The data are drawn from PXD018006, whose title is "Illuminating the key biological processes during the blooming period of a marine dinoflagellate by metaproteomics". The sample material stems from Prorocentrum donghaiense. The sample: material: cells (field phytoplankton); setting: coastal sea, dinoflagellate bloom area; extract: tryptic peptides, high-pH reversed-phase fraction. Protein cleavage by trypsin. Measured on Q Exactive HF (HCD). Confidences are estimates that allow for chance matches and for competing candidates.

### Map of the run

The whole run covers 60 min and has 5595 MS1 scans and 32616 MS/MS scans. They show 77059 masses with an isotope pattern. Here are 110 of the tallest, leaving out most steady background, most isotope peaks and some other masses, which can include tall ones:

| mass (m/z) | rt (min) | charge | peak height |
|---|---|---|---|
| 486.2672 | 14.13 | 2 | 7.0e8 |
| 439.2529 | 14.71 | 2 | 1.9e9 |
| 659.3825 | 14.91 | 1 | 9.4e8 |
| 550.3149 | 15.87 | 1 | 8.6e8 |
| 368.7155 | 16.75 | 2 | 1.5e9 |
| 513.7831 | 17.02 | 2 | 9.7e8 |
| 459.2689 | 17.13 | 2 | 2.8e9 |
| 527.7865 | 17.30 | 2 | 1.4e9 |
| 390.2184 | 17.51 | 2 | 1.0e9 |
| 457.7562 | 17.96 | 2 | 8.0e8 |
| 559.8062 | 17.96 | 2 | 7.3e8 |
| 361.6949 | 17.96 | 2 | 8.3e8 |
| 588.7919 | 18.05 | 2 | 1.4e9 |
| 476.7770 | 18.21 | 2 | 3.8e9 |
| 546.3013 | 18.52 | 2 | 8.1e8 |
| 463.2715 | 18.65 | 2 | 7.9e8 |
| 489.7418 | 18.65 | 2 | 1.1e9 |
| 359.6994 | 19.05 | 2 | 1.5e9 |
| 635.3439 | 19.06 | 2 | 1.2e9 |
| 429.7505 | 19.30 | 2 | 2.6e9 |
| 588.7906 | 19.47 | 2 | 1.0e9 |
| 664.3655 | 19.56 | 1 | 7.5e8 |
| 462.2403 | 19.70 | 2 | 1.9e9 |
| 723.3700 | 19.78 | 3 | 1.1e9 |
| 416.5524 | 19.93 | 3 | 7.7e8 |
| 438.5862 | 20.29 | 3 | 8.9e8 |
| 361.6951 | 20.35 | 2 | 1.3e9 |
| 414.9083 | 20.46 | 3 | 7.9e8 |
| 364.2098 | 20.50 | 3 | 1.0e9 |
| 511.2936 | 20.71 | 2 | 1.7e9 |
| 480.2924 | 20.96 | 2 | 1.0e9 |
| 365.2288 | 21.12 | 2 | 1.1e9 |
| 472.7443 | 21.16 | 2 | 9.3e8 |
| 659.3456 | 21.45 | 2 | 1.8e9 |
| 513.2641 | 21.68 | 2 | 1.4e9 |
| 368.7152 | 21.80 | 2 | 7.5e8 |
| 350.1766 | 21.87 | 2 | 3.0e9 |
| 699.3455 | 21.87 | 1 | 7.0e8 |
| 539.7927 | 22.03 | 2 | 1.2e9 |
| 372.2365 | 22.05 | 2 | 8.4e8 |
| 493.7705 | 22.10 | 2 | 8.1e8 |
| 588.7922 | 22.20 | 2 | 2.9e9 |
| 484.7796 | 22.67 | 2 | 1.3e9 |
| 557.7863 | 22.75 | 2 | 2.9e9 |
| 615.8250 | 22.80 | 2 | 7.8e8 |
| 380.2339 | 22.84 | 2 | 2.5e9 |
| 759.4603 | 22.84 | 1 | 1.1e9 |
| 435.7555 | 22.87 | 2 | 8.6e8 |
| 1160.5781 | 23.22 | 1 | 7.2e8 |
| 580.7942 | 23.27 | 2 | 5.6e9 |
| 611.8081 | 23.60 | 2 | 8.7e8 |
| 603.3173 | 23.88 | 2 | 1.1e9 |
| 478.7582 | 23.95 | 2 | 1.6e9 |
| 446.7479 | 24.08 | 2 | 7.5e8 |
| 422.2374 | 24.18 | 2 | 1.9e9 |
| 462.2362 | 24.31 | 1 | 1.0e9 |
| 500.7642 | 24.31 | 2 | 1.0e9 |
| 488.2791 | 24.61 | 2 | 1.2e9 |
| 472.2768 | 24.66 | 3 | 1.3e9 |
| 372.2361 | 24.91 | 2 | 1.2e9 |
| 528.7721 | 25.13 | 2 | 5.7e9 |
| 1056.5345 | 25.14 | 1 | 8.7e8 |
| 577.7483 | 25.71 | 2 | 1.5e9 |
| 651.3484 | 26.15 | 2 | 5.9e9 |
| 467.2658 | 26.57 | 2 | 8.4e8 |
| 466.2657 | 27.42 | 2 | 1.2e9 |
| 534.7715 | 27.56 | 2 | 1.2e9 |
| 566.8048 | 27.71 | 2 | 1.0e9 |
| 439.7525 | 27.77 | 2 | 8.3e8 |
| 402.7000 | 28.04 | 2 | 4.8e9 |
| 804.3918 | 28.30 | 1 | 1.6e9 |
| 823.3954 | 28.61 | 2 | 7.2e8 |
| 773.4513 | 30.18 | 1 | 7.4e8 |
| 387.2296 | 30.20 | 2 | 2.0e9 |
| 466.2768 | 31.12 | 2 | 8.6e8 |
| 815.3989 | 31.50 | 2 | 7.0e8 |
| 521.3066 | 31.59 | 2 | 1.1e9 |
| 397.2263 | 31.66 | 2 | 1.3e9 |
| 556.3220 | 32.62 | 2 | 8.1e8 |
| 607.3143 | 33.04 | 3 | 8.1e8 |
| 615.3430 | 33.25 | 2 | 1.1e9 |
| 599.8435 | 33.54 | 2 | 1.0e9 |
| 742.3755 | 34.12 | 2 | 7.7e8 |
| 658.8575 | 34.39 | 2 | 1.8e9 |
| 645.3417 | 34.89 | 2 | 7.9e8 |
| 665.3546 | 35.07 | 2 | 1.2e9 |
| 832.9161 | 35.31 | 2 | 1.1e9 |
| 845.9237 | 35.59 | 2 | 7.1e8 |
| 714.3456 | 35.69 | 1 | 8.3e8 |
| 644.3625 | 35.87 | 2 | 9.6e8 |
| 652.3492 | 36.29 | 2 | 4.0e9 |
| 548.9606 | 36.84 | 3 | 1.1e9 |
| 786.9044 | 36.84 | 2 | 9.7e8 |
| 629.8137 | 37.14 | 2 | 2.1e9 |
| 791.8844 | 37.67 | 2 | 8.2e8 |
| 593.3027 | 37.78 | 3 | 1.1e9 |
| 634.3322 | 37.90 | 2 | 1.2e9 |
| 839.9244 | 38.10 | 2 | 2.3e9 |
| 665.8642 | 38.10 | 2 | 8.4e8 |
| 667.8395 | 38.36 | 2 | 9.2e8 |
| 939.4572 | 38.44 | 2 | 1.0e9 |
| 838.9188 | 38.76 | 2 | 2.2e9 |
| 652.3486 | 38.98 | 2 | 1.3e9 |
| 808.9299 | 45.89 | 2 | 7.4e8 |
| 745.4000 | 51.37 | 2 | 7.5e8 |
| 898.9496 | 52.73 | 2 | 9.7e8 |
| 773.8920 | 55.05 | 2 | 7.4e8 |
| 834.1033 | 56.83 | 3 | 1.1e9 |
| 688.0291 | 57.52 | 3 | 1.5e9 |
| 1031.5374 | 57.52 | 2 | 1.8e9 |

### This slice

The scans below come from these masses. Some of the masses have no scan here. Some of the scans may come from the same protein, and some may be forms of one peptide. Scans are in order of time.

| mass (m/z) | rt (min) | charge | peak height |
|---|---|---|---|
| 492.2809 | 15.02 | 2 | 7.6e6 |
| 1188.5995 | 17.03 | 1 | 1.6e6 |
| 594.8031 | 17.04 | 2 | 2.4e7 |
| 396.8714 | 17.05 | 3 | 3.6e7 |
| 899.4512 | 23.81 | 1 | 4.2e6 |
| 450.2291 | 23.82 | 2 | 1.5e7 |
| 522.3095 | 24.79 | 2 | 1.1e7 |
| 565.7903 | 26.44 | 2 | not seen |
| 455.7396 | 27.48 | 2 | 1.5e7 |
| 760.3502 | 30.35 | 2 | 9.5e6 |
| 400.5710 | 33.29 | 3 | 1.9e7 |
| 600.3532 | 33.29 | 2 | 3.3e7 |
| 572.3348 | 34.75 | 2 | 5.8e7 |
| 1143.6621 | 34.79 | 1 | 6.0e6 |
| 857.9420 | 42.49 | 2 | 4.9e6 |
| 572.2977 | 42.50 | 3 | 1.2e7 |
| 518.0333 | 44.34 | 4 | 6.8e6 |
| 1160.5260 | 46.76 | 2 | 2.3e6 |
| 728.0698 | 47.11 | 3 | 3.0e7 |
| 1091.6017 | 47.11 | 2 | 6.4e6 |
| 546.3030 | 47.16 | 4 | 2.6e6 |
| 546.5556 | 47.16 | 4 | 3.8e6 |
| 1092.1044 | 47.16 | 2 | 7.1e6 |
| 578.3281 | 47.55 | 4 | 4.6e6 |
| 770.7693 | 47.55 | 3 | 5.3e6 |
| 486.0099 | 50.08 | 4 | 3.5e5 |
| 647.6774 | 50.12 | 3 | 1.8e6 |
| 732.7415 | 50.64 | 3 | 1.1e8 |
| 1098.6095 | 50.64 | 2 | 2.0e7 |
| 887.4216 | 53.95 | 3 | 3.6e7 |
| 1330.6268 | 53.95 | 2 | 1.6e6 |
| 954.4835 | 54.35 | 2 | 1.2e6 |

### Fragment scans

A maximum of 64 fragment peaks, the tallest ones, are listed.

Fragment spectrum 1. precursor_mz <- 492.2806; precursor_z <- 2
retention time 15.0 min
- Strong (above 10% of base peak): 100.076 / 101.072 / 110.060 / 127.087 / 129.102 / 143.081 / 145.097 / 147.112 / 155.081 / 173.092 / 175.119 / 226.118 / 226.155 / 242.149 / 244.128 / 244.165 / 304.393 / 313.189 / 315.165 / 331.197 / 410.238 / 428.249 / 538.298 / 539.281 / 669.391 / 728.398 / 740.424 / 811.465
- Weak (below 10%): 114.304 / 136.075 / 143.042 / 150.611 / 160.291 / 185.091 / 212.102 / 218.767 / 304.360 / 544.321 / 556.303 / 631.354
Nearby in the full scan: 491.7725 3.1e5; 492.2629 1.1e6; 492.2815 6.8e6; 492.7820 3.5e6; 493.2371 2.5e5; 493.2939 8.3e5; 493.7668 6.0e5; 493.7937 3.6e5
Proposed peptide: ATAALQPSPK
Confidence: 99%
Also possible: none close
Fragment ions:
101.072 → imm(Q)
129.102 → y1-H2O
143.081 → internal AA
145.097 → a2
147.112 → y1
155.081 → b2-H2O
173.092 → b2
185.091 → internal PS
226.118 → b3-H2O
226.155 → y2-H2O
242.149 → internal LQ
244.128 → b3
244.165 → y2
313.189 → y3-H2O
315.165 → b4
331.197 → y3
410.238 → b5-H2O
428.249 → b5
538.298 → b6-H2O
539.281 → b6-NH3
556.303 → b6
669.391 → y6
740.424 → y7
811.465 → y8

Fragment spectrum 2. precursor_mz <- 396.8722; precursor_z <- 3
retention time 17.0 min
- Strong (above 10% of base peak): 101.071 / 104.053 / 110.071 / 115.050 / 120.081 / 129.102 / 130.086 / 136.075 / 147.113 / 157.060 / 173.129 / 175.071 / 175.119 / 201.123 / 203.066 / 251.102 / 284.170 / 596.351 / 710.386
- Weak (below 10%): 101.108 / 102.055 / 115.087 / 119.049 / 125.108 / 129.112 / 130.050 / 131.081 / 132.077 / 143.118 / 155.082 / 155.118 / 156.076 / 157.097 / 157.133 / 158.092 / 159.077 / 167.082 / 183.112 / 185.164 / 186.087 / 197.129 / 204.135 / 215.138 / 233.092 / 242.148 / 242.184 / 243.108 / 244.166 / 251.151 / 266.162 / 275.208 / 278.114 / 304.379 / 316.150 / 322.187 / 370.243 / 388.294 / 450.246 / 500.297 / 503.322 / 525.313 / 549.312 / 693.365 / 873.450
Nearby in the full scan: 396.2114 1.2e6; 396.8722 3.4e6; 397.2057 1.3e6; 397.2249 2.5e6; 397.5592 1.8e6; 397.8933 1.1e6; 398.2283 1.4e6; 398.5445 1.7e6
Proposed peptide: LSDYNAQLHK
Confidence: 99%
Also possible: none close
Fragment ions:
101.071 → imm(Q)
101.108 → imm(K)
110.071 → imm(H)
129.102 → y1-H2O
130.086 → y1-NH3
136.075 → imm(Y)
147.113 → y1
158.092 → internal NA-CO
173.129 → a2
175.071 → internal SD-CO
183.112 → b2-H2O
186.087 → internal NA
201.123 → b2
203.066 → internal SD
242.148 → internal QL
251.151 → internal LH
266.162 → y2-H2O
278.114 → internal YN
284.170 → y2
316.150 → b3
450.246 → internal AQLH
525.313 → y4
596.351 → y5
693.365 → y6-NH3
710.386 → y6
873.450 → y7

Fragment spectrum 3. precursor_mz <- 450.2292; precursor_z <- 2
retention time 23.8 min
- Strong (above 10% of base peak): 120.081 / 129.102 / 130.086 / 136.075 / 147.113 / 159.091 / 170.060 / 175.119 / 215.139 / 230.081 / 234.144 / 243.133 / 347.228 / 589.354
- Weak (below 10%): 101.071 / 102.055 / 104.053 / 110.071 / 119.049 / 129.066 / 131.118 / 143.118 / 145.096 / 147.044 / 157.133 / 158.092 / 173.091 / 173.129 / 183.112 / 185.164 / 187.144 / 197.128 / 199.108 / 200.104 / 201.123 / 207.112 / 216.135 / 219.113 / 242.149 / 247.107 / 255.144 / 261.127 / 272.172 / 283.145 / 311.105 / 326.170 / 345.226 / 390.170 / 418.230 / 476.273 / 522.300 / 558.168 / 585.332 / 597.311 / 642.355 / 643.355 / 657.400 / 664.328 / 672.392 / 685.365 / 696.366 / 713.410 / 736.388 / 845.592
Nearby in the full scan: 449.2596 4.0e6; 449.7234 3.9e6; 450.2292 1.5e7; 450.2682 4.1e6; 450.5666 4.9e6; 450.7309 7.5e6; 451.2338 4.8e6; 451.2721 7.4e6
Proposed peptide: YM[Oxidation]IELSK
Confidence: 99%
Also possible: none close
Fragment ions:
102.055 → imm(E)
104.053 → imm(M)
129.102 → y1-H2O
130.086 → y1-NH3
136.075 → imm(Y)
147.113 → y1
216.135 → y2-H2O
234.144 → y2
247.107 → b2-CH4SO
311.105 → b2
347.228 → y3
390.170 → internal M[Oxidation]IE
418.230 → precursor-CH4SO^2+
476.273 → y4
589.354 → y5
672.392 → y6-CH4SO
736.388 → y6

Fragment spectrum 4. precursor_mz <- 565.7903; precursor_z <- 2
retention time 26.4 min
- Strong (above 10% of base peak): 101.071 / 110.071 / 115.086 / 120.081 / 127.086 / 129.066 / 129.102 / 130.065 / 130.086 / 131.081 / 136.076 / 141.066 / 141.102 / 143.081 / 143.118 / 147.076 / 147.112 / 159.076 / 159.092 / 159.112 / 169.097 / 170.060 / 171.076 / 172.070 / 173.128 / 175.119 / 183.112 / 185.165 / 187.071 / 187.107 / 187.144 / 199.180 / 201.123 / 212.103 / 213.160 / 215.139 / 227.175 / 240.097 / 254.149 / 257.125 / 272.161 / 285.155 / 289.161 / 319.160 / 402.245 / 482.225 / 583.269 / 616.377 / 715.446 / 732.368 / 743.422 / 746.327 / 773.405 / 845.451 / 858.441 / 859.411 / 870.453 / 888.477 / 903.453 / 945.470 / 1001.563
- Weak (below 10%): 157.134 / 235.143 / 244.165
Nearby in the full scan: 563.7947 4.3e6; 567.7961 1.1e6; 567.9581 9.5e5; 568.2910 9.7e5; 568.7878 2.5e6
Proposed peptide: GTLIYTYGDK
Confidence: 99%
Also possible: none close
Fragment ions:
129.102 → y1-H2O
130.086 → y1-NH3
131.081 → a2
136.076 → imm(Y)
141.066 → b2-H2O
147.112 → y1
159.076 → b2
244.165 → a3
254.149 → b3-H2O
272.161 → b3
319.160 → y3
482.225 → y4
583.269 → y5
746.327 → y6
859.411 → y7

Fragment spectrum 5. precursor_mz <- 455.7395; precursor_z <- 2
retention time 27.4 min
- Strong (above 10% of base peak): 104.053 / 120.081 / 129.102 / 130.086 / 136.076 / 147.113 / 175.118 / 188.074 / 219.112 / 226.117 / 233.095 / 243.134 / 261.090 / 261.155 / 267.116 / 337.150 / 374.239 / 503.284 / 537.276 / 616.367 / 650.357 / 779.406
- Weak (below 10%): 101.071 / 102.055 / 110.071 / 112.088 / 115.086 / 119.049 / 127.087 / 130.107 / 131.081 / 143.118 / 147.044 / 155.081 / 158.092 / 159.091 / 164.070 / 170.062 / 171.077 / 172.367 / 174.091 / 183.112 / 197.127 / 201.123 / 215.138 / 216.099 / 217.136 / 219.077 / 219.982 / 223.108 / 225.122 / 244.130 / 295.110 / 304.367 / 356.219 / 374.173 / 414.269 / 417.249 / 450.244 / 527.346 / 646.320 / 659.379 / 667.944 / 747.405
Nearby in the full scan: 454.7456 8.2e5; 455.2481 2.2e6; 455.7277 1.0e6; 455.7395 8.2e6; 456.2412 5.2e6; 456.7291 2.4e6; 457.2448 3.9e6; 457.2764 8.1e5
Proposed peptide: YMIELNK
Confidence: 95%
Also possible: none close
Fragment ions:
102.055 → imm(E)
104.053 → imm(M)
129.102 → y1-H2O
130.086 → y1-NH3
130.107 → y1-H2O 13C
136.076 → imm(Y)
147.113 → y1
244.130 → y2-NH3
261.155 → y2
267.116 → a2
295.110 → b2
356.219 → internal IEL
374.173 → internal MIE
374.239 → y3
503.284 → y4
616.367 → y5
747.405 → y6

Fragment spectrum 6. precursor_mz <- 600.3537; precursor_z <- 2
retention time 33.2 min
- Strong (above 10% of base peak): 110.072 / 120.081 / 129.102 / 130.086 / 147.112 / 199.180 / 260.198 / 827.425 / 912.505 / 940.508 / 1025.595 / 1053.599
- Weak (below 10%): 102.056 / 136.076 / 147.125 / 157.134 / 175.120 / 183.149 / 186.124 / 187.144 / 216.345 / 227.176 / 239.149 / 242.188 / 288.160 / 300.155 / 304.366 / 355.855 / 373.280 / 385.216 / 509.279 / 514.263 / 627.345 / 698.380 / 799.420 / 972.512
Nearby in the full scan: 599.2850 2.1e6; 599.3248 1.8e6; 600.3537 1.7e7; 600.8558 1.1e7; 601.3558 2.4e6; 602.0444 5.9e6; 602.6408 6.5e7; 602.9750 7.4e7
Proposed peptide: VREELAELLK
Confidence: 99%
Also possible: none close
Fragment ions:
102.056 → imm(E)
129.102 → y1-H2O
130.086 → y1-NH3
147.112 → y1
199.180 → internal LL-CO
227.176 → internal LL
239.149 → b2-NH3
242.188 → y2-H2O
260.198 → y2
373.280 → y3
385.216 → b3
514.263 → b4
627.345 → b5
698.380 → b6
827.425 → b7
940.508 → b8
1025.595 → a9
1053.599 → b9

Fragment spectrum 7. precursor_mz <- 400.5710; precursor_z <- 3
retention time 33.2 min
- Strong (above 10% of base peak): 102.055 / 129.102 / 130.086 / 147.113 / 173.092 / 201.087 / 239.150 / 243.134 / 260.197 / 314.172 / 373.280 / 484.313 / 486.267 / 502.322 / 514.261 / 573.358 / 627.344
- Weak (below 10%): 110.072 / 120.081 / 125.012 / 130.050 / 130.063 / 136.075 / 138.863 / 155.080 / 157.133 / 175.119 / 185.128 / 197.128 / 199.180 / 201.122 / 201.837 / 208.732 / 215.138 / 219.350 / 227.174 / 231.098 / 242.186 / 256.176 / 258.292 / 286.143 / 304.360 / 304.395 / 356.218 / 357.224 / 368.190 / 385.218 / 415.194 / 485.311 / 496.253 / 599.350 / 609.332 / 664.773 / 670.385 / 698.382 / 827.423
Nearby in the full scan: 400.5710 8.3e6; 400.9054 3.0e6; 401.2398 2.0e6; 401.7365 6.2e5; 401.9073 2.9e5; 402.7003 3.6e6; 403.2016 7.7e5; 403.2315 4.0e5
Same neutral mass as scan 6, at another charge and at about the same time. Shared peaks include that scan's b3, b4, b5, b6, b7, y1, y2 and y3.
Proposed peptide: VREELAELLK
Confidence: 99%
Also possible: none close
Fragment ions:
102.055 → imm(E)
120.081 → b2-NH3^2+
129.102 → y1-H2O
130.086 → y1-NH3
147.113 → y1
157.133 → internal LA-CO
173.092 → internal AE-CO
185.128 → internal LA
199.180 → internal LL-CO
201.087 → internal AE
215.138 → internal EL-CO
227.174 → internal LL
239.150 → b2-NH3
242.186 → y2-H2O
243.134 → internal EL
256.176 → b2
260.197 → y2
314.172 → internal ELA
356.218 → internal ELL
357.224 → a3
368.190 → b3-NH3
373.280 → y3
385.218 → b3
415.194 → internal REE
484.313 → y4-H2O
486.267 → a4
496.253 → b4-H2O
502.322 → y4
514.261 → b4
573.358 → y5
599.350 → a5
609.332 → b5-H2O
627.344 → b5
670.385 → a6
698.382 → b6
827.423 → b7

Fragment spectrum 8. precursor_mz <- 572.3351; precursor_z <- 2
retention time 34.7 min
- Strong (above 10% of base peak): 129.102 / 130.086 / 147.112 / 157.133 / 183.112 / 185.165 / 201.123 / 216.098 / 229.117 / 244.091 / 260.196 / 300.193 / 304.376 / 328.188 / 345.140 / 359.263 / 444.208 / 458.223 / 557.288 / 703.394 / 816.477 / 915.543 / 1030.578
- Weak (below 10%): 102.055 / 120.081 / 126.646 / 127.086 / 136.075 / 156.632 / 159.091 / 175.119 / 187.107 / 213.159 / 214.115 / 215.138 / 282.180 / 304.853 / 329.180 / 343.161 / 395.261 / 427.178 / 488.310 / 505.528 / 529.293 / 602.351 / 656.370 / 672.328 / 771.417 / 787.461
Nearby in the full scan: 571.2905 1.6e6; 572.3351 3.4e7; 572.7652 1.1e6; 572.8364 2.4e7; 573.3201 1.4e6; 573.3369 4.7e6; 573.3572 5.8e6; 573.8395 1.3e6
Proposed peptide: LDVITNEVLK
Confidence: 99%
Also possible: none close
Fragment ions:
102.055 → imm(E)
129.102 → y1-H2O
130.086 → y1-NH3
147.112 → y1
185.165 → internal VI-CO
201.123 → a2
213.159 → internal VI
215.138 → internal IT
216.098 → internal TN
229.117 → b2
244.091 → internal NE
260.196 → y2
300.193 → a3
328.188 → b3
329.180 → internal ITN
343.161 → internal NEV
345.140 → internal TNE
359.263 → y3
444.208 → internal TNEV
458.223 → internal ITNE
488.310 → y4
602.351 → y5
656.370 → b6
703.394 → y6
816.477 → y7
915.543 → y8
1030.578 → y9

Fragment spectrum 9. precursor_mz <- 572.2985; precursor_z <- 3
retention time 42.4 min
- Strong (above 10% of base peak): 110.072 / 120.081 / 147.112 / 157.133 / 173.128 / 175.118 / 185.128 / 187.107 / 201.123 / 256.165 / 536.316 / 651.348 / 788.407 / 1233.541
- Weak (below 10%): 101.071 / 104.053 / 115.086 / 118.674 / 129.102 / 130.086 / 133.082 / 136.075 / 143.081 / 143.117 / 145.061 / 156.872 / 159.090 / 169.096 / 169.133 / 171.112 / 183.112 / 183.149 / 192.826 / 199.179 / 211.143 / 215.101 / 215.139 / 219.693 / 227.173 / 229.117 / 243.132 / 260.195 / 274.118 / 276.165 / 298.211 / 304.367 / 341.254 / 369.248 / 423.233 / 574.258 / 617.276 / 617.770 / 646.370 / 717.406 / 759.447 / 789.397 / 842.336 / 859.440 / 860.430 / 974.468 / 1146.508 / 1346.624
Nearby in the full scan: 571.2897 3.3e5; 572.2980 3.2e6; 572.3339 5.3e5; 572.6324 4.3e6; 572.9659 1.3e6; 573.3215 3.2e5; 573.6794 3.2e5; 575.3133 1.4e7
Proposed peptide: ALAILSGDDAHDLFTR
Confidence: 99%
Also possible: none close
Fragment ions:
110.072 → imm(H)
120.081 → imm(F)
145.061 → internal SG
157.133 → a2
173.128 → internal LS-CO
175.118 → y1
183.112 → internal LS-H2O
185.128 → b2
199.179 → internal IL-CO
201.123 → internal LS
227.173 → internal IL
229.117 → internal DL
256.165 → b3
276.165 → y2
298.211 → internal LAI
341.254 → a4
369.248 → b4
423.233 → y3
536.316 → y4
617.276 → y11^2+
651.348 → y5
788.407 → y6
859.440 → y7
974.468 → y8
1146.508 → y10
1233.541 → y11
1346.624 → y12

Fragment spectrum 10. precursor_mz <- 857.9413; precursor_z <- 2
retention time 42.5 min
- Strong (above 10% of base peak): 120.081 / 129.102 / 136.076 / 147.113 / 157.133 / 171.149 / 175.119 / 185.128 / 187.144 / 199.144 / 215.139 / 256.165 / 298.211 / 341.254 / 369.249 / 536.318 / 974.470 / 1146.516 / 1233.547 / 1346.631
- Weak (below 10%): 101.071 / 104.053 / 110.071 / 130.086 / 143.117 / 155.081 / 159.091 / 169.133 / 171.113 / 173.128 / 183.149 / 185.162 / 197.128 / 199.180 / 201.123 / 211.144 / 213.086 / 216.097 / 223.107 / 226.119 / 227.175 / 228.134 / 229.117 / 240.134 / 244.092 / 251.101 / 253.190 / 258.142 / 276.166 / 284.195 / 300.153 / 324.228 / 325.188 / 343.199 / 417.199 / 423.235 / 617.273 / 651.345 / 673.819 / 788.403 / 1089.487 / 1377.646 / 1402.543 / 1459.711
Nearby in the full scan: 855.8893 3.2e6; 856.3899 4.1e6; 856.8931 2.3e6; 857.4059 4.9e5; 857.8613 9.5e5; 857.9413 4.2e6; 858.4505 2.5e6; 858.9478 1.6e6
Same neutral mass as scan 9, at another charge and at about the same time. Shared peaks include that scan's y4, y5, y6, y8, y10, y11, y11^2+ and y12.
Proposed peptide: ALAILSGDDAHDLFTR
Confidence: 99%
Also possible: none close
Fragment ions:
110.071 → imm(H)
120.081 → imm(F)
157.133 → a2
173.128 → internal LS-CO
175.119 → y1
185.128 → b2
199.180 → internal IL-CO
201.123 → internal LS
227.175 → internal IL
229.117 → internal DL
240.134 → internal LSG-H2O
256.165 → b3
258.142 → internal LSG
276.166 → y2
298.211 → internal LAI
341.254 → a4
369.249 → b4
423.235 → y3
536.318 → y4
617.273 → y11^2+
651.345 → y5
673.819 → y12^2+
788.403 → y6
974.470 → y8
1089.487 → y9
1146.516 → y10
1233.547 → y11
1346.631 → y12
1459.711 → y13

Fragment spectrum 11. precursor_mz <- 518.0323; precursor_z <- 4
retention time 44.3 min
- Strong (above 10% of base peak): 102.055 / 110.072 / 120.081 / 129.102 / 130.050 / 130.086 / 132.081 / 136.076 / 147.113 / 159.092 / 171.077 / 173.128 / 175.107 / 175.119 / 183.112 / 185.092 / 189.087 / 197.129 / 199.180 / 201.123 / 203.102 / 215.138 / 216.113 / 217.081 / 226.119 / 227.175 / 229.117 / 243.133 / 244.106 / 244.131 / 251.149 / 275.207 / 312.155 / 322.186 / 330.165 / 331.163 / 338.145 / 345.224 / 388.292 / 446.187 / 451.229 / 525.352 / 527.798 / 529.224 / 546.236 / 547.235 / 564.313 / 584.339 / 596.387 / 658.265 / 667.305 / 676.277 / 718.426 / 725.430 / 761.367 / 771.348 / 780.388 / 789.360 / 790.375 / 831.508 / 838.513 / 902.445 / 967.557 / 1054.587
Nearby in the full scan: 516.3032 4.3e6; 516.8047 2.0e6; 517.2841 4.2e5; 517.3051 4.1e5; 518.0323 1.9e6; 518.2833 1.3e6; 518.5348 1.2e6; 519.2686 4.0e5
Proposed peptide: DKSDTELLISELEAHIKK
Confidence: 99%
Also possible: none close
Fragment ions:
102.055 → imm(E)
110.072 → imm(H)
129.102 → y1-H2O
130.086 → y1-NH3
147.113 → y1
173.128 → internal IS-CO
183.112 → internal IS-H2O
189.087 → internal DT-CO
199.180 → internal LL-CO
201.123 → internal IS
215.138 → internal EL-CO
217.081 → internal DT
226.119 → b2-H2O
227.175 → internal LL
243.133 → internal EL
244.131 → b2
251.149 → internal HI
275.207 → y2
312.155 → internal ISE-H2O
322.186 → internal AHI
330.165 → internal ISE
331.163 → b3
338.145 → internal EAH
388.292 → y3
446.187 → b4
451.229 → internal LEAH
525.352 → y4
527.798 → y9^2+
529.224 → b5-H2O
547.235 → b5
584.339 → y10^2+
596.387 → y5
658.265 → b6-H2O
676.277 → b6
725.430 → y6
761.367 → a7
771.348 → b7-H2O
789.360 → b7
838.513 → y7
902.445 → b8
967.557 → y8
1054.587 → y9

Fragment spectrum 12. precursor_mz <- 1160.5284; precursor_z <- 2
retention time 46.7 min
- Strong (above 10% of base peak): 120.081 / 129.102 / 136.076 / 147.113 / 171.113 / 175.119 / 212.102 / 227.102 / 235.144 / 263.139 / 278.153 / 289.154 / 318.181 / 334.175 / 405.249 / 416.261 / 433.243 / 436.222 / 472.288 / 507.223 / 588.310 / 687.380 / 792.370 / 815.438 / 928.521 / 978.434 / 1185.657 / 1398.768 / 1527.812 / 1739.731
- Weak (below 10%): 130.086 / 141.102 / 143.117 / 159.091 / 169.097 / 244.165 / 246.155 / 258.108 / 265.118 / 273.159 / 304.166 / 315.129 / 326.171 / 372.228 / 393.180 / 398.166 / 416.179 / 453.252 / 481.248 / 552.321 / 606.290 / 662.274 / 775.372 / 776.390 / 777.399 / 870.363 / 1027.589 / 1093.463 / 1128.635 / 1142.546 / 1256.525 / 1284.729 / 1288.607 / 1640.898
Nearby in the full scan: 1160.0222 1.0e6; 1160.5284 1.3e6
Proposed peptide: GIYVFPNGNTYDGEWVNDMK via the M+1 peak
Confidence: 99%
Also possible: none close
Fragment ions:
120.081 → imm(F)
129.102 → y1-H2O
130.086 → y1-NH3
136.076 → imm(Y)
143.117 → a2
147.113 → y1
159.091 → imm(W)
171.113 → b2
212.102 → internal PN
235.144 → internal YV-CO
263.139 → internal YV
265.118 → internal TY
278.153 → y2
334.175 → b3
393.180 → y3
405.249 → a4
433.243 → b4
507.223 → y4
606.290 → y5
792.370 → y6
870.363 → y15^2+
978.434 → y8
1093.463 → y9
1256.525 → y10
1739.731 → y15

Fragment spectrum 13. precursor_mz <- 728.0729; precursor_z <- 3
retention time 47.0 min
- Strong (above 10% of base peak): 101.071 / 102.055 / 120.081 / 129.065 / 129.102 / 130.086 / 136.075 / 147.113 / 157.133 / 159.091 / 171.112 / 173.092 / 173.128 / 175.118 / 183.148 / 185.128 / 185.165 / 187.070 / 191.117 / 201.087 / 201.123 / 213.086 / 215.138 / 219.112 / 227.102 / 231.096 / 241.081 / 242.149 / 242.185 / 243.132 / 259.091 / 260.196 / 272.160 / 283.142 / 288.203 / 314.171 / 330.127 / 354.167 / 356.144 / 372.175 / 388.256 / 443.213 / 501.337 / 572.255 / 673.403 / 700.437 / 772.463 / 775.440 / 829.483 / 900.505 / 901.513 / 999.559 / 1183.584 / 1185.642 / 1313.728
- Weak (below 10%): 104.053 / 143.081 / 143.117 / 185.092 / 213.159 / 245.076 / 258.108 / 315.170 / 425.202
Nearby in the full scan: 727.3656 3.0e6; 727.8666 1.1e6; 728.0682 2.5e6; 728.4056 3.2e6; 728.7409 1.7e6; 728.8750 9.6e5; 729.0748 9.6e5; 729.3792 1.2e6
Proposed peptide: LAEEIEALKGEVAEAQLQLK
Confidence: 99%
Also possible: none close
Fragment ions:
101.071 → imm(Q)
102.055 → imm(E)
129.102 → y1-H2O
130.086 → y1-NH3
147.113 → y1
157.133 → a2
185.128 → b2
242.185 → y2-H2O
260.196 → y2
314.171 → b3
330.127 → internal AEE
354.167 → internal EEI-H2O
372.175 → internal EEI
388.256 → y3
425.202 → b4-H2O
443.213 → b4
501.337 → y4
700.437 → y6
829.483 → y7
900.505 → y8
1185.642 → y11
1313.728 → y12

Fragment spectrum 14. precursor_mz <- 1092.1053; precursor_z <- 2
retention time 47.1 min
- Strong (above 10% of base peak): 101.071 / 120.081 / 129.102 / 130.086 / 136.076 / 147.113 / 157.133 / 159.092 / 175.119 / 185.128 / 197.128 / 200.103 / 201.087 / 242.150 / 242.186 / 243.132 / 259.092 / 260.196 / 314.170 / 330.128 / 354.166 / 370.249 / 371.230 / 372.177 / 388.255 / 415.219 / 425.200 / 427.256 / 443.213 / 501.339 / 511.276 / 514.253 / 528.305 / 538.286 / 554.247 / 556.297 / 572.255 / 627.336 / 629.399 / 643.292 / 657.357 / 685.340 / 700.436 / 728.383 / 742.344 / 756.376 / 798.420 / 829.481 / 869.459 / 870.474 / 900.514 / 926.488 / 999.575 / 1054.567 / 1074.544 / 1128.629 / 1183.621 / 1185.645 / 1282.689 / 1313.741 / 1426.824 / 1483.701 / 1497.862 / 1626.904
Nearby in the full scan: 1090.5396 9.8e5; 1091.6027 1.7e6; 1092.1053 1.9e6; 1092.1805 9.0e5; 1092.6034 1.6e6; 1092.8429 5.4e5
Proposed peptide: LAEEIEALKGEVAEAQLQLK via the M+1 peak
Confidence: 99%
Also possible: none close
Fragment ions:
101.071 → imm(Q)
129.102 → y1-H2O
130.086 → y1-NH3
147.113 → y1
157.133 → a2
185.128 → b2
200.103 → internal AQ
201.087 → internal AE
242.150 → internal QL
242.186 → y2-H2O
243.132 → internal EI
259.092 → internal EE
260.196 → y2
314.170 → b3
330.128 → internal AEE
354.166 → internal EEI-H2O
371.230 → y3-NH3
372.177 → internal EEI
388.255 → y3
415.219 → a4
425.200 → b4-H2O
427.256 → internal IEAL
443.213 → b4
501.339 → y4
528.305 → a5
538.286 → b5-H2O
556.297 → b5
629.399 → y5
685.340 → b6
700.436 → y6
728.383 → a7
756.376 → b7
829.481 → y7
869.459 → b8
900.514 → y8
999.575 → y9
1128.629 → y10
1183.621 → b11
1185.645 → y11
1282.689 → b12
1313.741 → y12
1426.824 → y13
1497.862 → y14
1626.904 → y15

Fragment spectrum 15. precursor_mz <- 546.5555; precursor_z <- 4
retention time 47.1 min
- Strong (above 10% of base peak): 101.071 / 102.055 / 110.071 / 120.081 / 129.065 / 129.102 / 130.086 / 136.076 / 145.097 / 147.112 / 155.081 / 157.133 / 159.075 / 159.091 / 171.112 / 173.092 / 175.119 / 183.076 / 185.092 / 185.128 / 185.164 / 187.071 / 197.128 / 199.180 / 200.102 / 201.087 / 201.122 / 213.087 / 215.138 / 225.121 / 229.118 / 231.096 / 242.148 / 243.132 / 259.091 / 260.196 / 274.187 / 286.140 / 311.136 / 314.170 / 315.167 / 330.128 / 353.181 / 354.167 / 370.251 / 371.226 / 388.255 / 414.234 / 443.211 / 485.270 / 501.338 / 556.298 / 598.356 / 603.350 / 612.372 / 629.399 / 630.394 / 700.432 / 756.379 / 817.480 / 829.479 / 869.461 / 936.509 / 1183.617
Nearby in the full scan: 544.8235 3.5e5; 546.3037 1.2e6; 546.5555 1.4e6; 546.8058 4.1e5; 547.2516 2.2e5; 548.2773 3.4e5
Proposed peptide: LAEEIEALKGEVAEAQLQLK via the M+1 peak
Confidence: 99%
Also possible: none close
Fragment ions:
101.071 → imm(Q)
102.055 → imm(E)
129.102 → y1-H2O
130.086 → y1-NH3
147.112 → y1
157.133 → a2
185.128 → b2
260.196 → y2
286.140 → internal GEV
314.170 → b3
315.167 → internal KGE
330.128 → internal AEE
371.226 → y3-NH3
388.255 → y3
414.234 → internal KGEV
443.211 → b4
501.338 → y4
556.298 → b5
612.372 → y5-NH3
629.399 → y5
700.432 → y6
756.379 → b7
829.479 → y7
869.461 → b8
1183.617 → b11

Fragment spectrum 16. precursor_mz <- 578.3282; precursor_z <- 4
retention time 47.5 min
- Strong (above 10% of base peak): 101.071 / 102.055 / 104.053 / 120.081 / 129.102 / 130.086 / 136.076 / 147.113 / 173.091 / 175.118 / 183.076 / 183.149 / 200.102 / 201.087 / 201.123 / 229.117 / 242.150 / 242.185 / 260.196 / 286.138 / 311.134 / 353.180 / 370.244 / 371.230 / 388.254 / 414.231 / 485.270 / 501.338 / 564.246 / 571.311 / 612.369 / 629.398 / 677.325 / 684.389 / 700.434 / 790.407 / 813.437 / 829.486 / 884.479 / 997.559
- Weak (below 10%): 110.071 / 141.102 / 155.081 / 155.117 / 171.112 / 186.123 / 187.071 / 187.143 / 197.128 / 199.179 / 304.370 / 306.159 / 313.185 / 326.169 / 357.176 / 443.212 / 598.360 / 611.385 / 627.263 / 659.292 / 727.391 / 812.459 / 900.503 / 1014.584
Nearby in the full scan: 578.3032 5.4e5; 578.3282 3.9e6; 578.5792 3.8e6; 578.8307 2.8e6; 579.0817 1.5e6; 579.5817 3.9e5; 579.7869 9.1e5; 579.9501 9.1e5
Compared with scan 13, this peptide measures about 128.09 Da heavier. Shared peaks include that scan's y1, y2, y3, y4, y6, y7 and y8. Moved by the same mass: scan 13's b4 to 571.311 (b5 here).
Proposed peptide: KLAEEIEALKGEVAEAQLQLK
Confidence: 99%
Also possible: none close
Fragment ions:
101.071 → imm(Q)
102.055 → imm(E)
129.102 → y1-H2O
130.086 → y1-NH3
147.113 → y1
242.185 → b2
260.196 → y2
286.138 → internal GEV
313.185 → internal AQL
357.176 → internal GEVA
370.244 → y3-H2O
371.230 → y3-NH3
388.254 → y3
414.231 → internal KGEV
443.212 → internal LAEE
501.338 → y4
571.311 → b5
612.369 → y5-NH3
629.398 → y5
684.389 → b6
700.434 → y6
812.459 → y7-NH3
813.437 → b7
829.486 → y7
884.479 → b8
900.503 → y8
997.559 → b9
Further peaks fit a co-eluting peptide: GRGEMQLGILIEEMR (3+, m/z 577.97): y1 175.118, y2 306.159, y4 564.246, b6 659.292, y5 677.325, y6 790.407

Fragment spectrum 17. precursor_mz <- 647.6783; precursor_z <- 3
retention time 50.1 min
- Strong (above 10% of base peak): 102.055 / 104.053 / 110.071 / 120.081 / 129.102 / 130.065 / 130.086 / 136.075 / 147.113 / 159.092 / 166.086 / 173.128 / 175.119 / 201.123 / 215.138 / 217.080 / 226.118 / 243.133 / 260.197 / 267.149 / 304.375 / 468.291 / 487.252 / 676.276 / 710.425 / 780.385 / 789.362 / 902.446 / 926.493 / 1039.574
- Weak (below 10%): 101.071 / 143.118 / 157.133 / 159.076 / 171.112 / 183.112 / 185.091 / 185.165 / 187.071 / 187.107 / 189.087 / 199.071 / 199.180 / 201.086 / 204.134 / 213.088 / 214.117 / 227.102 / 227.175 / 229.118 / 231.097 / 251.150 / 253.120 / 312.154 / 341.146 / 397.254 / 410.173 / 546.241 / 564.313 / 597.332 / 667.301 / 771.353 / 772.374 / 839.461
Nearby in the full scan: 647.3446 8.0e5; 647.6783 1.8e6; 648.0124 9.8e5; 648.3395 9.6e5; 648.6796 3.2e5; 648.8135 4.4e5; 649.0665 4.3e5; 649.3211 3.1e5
Against scan 11, this peptide measures about 128.09 Da lighter. Recurring here: that scan's b6, b7, b8 and y1. Moved by the same mass: scan 11's y3 to 260.197 (y2 here), y5 to 468.291 (y4 here), y6 to 597.332 (y5 here), y7 to 710.425 (y6 here), y8 to 839.461 (y7 here).
Proposed peptide: DKSDTELLISELEAHIK
Confidence: 99%
Also possible: none close
Fragment ions:
102.055 → imm(E)
110.071 → imm(H)
129.102 → y1-H2O
130.086 → y1-NH3
147.113 → y1
166.086 → b3^2+
226.118 → b2-H2O
227.102 → b2-NH3
260.197 → y2
397.254 → y3
468.291 → y4
597.332 → y5
676.276 → b6
710.425 → y6
771.353 → b7-H2O
789.362 → b7
839.461 → y7
902.446 → b8
926.493 → y8
1039.574 → y9

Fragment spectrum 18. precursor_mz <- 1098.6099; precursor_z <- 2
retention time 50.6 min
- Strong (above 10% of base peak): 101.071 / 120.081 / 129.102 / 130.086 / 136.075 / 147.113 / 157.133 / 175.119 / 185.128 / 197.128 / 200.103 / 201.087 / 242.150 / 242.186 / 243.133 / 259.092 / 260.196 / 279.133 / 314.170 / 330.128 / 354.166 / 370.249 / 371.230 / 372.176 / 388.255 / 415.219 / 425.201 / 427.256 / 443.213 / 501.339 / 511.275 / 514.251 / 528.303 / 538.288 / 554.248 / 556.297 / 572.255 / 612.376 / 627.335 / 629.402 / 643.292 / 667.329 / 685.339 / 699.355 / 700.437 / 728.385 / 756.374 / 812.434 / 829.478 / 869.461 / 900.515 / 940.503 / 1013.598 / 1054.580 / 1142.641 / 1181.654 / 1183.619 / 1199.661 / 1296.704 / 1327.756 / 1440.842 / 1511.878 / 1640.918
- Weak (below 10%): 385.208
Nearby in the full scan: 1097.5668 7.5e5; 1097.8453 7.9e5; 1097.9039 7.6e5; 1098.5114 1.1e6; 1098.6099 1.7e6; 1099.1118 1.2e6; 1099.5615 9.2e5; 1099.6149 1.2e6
Proposed peptide: not identified

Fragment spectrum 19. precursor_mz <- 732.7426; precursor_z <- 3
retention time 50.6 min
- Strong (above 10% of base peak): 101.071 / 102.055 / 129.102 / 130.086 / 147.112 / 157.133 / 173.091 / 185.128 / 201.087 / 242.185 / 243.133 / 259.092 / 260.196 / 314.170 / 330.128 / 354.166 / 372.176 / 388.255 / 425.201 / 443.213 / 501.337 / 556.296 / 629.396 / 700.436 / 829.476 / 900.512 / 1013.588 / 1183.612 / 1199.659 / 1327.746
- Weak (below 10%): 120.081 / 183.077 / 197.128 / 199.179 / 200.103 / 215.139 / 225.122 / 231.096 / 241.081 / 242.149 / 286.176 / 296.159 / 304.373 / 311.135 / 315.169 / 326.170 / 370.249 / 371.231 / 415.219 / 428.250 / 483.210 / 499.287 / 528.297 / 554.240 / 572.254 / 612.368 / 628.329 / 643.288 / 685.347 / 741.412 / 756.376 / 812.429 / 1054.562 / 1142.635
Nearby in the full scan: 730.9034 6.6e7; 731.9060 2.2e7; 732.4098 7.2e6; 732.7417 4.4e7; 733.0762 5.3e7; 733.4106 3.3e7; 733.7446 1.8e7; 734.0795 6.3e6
Proposed peptide: no reliable match

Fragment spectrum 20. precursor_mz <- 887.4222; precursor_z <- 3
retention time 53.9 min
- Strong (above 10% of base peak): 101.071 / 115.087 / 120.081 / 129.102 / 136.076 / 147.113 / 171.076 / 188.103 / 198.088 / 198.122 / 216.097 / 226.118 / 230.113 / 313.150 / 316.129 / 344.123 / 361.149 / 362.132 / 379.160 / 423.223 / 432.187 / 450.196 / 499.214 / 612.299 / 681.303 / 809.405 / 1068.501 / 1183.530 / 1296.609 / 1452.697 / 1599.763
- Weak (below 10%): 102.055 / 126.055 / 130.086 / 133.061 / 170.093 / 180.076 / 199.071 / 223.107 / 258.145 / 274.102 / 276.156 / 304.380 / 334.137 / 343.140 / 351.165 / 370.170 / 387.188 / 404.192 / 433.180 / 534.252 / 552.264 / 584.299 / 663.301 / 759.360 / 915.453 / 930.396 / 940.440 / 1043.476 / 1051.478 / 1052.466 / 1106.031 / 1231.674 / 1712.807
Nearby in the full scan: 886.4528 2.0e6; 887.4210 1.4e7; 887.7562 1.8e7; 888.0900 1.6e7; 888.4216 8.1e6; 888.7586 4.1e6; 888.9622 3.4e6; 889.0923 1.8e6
Proposed peptide: QSYAPQSGEIFGVLDQMKEEFQ[Deamidated]K
Confidence: 99%
Also possible: none close
Fragment ions:
101.071 → a1
102.055 → imm(E)
120.081 → imm(F)
129.102 → y1-H2O
130.086 → y1-NH3
136.076 → imm(Y)
147.113 → y1
188.103 → a2
198.088 → b2-H2O
198.122 → internal PQ-CO
199.071 → b2-NH3
216.097 → b2
226.118 → internal PQ
258.145 → y2-H2O
274.102 → internal SGE
276.156 → y2
313.150 → internal PQS
351.165 → a3
361.149 → b3-H2O
362.132 → b3-NH3
370.170 → internal PQSG
379.160 → b3
387.188 → internal KEE
423.223 → y3
432.187 → b4-H2O
450.196 → b4
499.214 → internal PQSGE
534.252 → y4-H2O
552.264 → y4
612.299 → internal PQSGEI
663.301 → y5-H2O
681.303 → y5
809.405 → y6
930.396 → b9-H2O
940.440 → y7
1043.476 → b10-H2O
1051.478 → y8-NH3
1068.501 → y8
1106.031 → y19^2+
1183.530 → y9
1296.609 → y10
1452.697 → y12
1599.763 → y13

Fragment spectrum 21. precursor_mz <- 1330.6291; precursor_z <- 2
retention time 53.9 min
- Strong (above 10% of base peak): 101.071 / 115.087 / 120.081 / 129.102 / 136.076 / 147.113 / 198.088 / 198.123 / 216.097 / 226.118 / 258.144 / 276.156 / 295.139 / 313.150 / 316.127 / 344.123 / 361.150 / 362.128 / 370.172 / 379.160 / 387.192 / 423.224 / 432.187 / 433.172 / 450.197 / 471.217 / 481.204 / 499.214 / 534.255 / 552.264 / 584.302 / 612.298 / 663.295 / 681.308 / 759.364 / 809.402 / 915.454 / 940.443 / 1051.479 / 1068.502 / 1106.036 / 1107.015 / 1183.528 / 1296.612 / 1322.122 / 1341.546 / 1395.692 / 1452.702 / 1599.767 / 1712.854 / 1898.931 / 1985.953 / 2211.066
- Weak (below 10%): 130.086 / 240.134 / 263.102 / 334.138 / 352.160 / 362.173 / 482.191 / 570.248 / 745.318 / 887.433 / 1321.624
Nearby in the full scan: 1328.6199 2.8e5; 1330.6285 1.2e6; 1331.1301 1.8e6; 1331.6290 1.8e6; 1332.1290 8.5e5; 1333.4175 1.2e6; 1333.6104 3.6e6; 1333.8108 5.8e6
Same neutral mass as scan 20, in a different charge state and at about the same time. Recurring here: that scan's y6, y7, y8, y9, y10, y12, y13 and y19^2+.
Proposed peptide: QSYAPQSGEIFGVLDQMKEEFQ[Deamidated]K
Confidence: 99%
Also possible: none close
Fragment ions:
101.071 → a1
120.081 → imm(F)
129.102 → y1-H2O
130.086 → y1-NH3
136.076 → imm(Y)
147.113 → y1
198.088 → b2-H2O
198.123 → internal PQ-CO
216.097 → b2
226.118 → internal PQ
258.144 → y2-H2O
276.156 → y2
295.139 → internal PQS-H2O
313.150 → internal PQS
361.150 → b3-H2O
370.172 → internal PQSG
379.160 → b3
423.224 → y3
432.187 → b4-H2O
433.172 → b4-NH3
450.197 → b4
499.214 → internal PQSGE
534.255 → y4-H2O
552.264 → y4
612.298 → internal PQSGEI
663.295 → y5-H2O
681.308 → y5
745.318 → b7-NH3
809.402 → y6
940.443 → y7
1051.479 → y8-NH3
1068.502 → y8
1106.036 → y19^2+
1183.528 → y9
1296.612 → y10
1321.624 → precursor-H2O^2+
1322.122 → precursor-NH3^2+
1395.692 → y11
1452.702 → y12
1599.767 → y13
1712.854 → y14
1898.931 → y16
1985.953 → y17
2211.066 → y19

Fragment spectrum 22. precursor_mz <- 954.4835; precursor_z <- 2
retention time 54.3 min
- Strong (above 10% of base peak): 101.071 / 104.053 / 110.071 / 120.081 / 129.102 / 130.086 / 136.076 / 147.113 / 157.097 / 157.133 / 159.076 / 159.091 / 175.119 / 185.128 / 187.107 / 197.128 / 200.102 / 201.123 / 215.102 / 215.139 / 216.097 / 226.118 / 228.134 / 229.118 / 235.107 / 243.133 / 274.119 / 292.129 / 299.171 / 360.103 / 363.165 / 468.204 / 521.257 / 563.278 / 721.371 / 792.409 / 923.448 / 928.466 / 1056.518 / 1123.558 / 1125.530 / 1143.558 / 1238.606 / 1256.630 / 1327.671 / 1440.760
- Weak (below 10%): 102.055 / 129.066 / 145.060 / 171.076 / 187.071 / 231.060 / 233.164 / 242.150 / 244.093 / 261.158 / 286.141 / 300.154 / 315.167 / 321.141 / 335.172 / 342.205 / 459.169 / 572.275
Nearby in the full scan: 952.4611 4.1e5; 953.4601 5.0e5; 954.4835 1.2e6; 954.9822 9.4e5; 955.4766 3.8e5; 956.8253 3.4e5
Proposed peptide: GVVDADLNSIMASISEGTK via the M+1 peak
Confidence: 60%
Also possible: GVVDADLN[Deamidated]SIMASISEGTK [30%]
Fragment ions (best match):
102.055 → imm(E)
104.053 → imm(M)
129.102 → a2
130.086 → y1-NH3
147.113 → y1
157.097 → b2
521.257 → y5
721.371 → y7
792.409 → y8
923.448 → y9
1123.558 → y11

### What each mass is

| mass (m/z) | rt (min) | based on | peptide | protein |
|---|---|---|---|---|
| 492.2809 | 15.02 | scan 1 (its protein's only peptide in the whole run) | ATAALQPSPK | PpiC domain-containing protein (A0ABN9QHC6) (rests on one peptide) |
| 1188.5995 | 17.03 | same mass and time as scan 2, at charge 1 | LSDYNAQLHK | Uncharacterized protein (A0ABN9WQN4) |
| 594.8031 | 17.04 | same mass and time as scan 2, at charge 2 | LSDYNAQLHK | Uncharacterized protein (A0ABN9WQN4) |
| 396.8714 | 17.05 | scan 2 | LSDYNAQLHK | Uncharacterized protein (A0ABN9WQN4) |
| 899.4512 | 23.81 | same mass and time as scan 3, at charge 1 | YM[Oxidation]IELSK | a variant or close relative of fructose-bisphosphatase (A0ABN9UGV3) |
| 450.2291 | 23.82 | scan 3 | YM[Oxidation]IELSK | a variant or close relative of fructose-bisphosphatase (A0ABN9UGV3) |
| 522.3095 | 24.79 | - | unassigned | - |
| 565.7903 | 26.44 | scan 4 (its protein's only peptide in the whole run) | GTLIYTYGDK | MORN repeat-containing protein 5 (A0ABN9RQ63) (rests on one peptide) |
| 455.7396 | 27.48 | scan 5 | YMIELNK | fructose-bisphosphatase (A0ABN9UGV3) |
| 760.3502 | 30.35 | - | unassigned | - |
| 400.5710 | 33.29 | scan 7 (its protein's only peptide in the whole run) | VREELAELLK | EF-hand domain-containing protein (A0ABN9U967) (rests on one peptide) |
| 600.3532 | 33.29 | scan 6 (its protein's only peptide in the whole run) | VREELAELLK | EF-hand domain-containing protein (A0ABN9U967) (rests on one peptide) |
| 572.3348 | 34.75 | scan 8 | LDVITNEVLK | fructose-bisphosphatase (A0ABN9UGV3) |
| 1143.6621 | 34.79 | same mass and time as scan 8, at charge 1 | LDVITNEVLK | fructose-bisphosphatase (A0ABN9UGV3) |
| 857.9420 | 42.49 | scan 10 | ALAILSGDDAHDLFTR | Uncharacterized protein (A0ABN9WQN4) |
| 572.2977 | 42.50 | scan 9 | ALAILSGDDAHDLFTR | Uncharacterized protein (A0ABN9WQN4) |
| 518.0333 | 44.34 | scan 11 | DKSDTELLISELEAHIKK | Uncharacterized protein (A0ABN9WQN4) |
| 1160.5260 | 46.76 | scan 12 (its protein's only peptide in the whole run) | GIYVFPNGNTYDGEWVNDMK via the M+1 peak | MORN repeat-containing protein 5 (A0ABN9RQ63) (rests on one peptide) |
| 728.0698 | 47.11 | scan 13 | LAEEIEALKGEVAEAQLQLK | Uncharacterized protein (A0ABN9WQN4) (or a close relative) |
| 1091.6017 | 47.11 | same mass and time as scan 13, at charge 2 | LAEEIEALKGEVAEAQLQLK | Uncharacterized protein (A0ABN9WQN4) (or a close relative) |
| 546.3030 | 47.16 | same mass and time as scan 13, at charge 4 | LAEEIEALKGEVAEAQLQLK | Uncharacterized protein (A0ABN9WQN4) (or a close relative) |
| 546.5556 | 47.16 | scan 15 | LAEEIEALKGEVAEAQLQLK via the M+1 peak | Uncharacterized protein (A0ABN9WQN4) (or a close relative) |
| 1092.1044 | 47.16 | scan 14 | LAEEIEALKGEVAEAQLQLK via the M+1 peak | Uncharacterized protein (A0ABN9WQN4) (or a close relative) |
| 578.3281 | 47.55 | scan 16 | KLAEEIEALKGEVAEAQLQLK | Uncharacterized protein (A0ABN9WQN4) (or a close relative) |
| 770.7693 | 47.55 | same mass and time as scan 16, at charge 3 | KLAEEIEALKGEVAEAQLQLK | Uncharacterized protein (A0ABN9WQN4) (or a close relative) |
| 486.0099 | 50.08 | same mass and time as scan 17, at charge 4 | DKSDTELLISELEAHIK | Uncharacterized protein (A0ABN9WQN4) |
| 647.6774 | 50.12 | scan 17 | DKSDTELLISELEAHIK | Uncharacterized protein (A0ABN9WQN4) |
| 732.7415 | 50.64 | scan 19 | unassigned | - |
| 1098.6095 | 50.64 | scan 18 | unassigned | - |
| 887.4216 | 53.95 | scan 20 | QSYAPQSGEIFGVLDQMKEEFQ[Deamidated]K | Uncharacterized protein (A0ABN9WQN4) |
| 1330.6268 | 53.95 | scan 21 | QSYAPQSGEIFGVLDQMKEEFQ[Deamidated]K | Uncharacterized protein (A0ABN9WQN4) |
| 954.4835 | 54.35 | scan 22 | GVVDADLNSIMASISEGTK via the M+1 peak (uncertain) | fructose-bisphosphatase (A0ABN9UGV3) |

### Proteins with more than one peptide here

- Scans 2, 9, 10, 11, 13, 14, 15, 16, 17, 20 and 21: 7 peptides of Uncharacterized protein (PCOR1329_LOCUS68749, A0ABN9WQN4, Prorocentrum cordatum). These scans cover residues 181-203, 303-318, 421-458 and 607-616 of its 726 residues. 2 of the peptides could also come from a close relative.
- Scans 3, 5, 8 and 22: 4 peptides of fructose-bisphosphatase (PCOR1329_LOCUS48427, A0ABN9UGV3, Prorocentrum cordatum) or of its close relatives.
- Scans 4 and 12: 2 peptides of MORN repeat-containing protein 5 (PCOR1329_LOCUS22706, A0ABN9RQ63, Prorocentrum cordatum). These scans cover residues 187-206 and 233-242 of its 364 residues.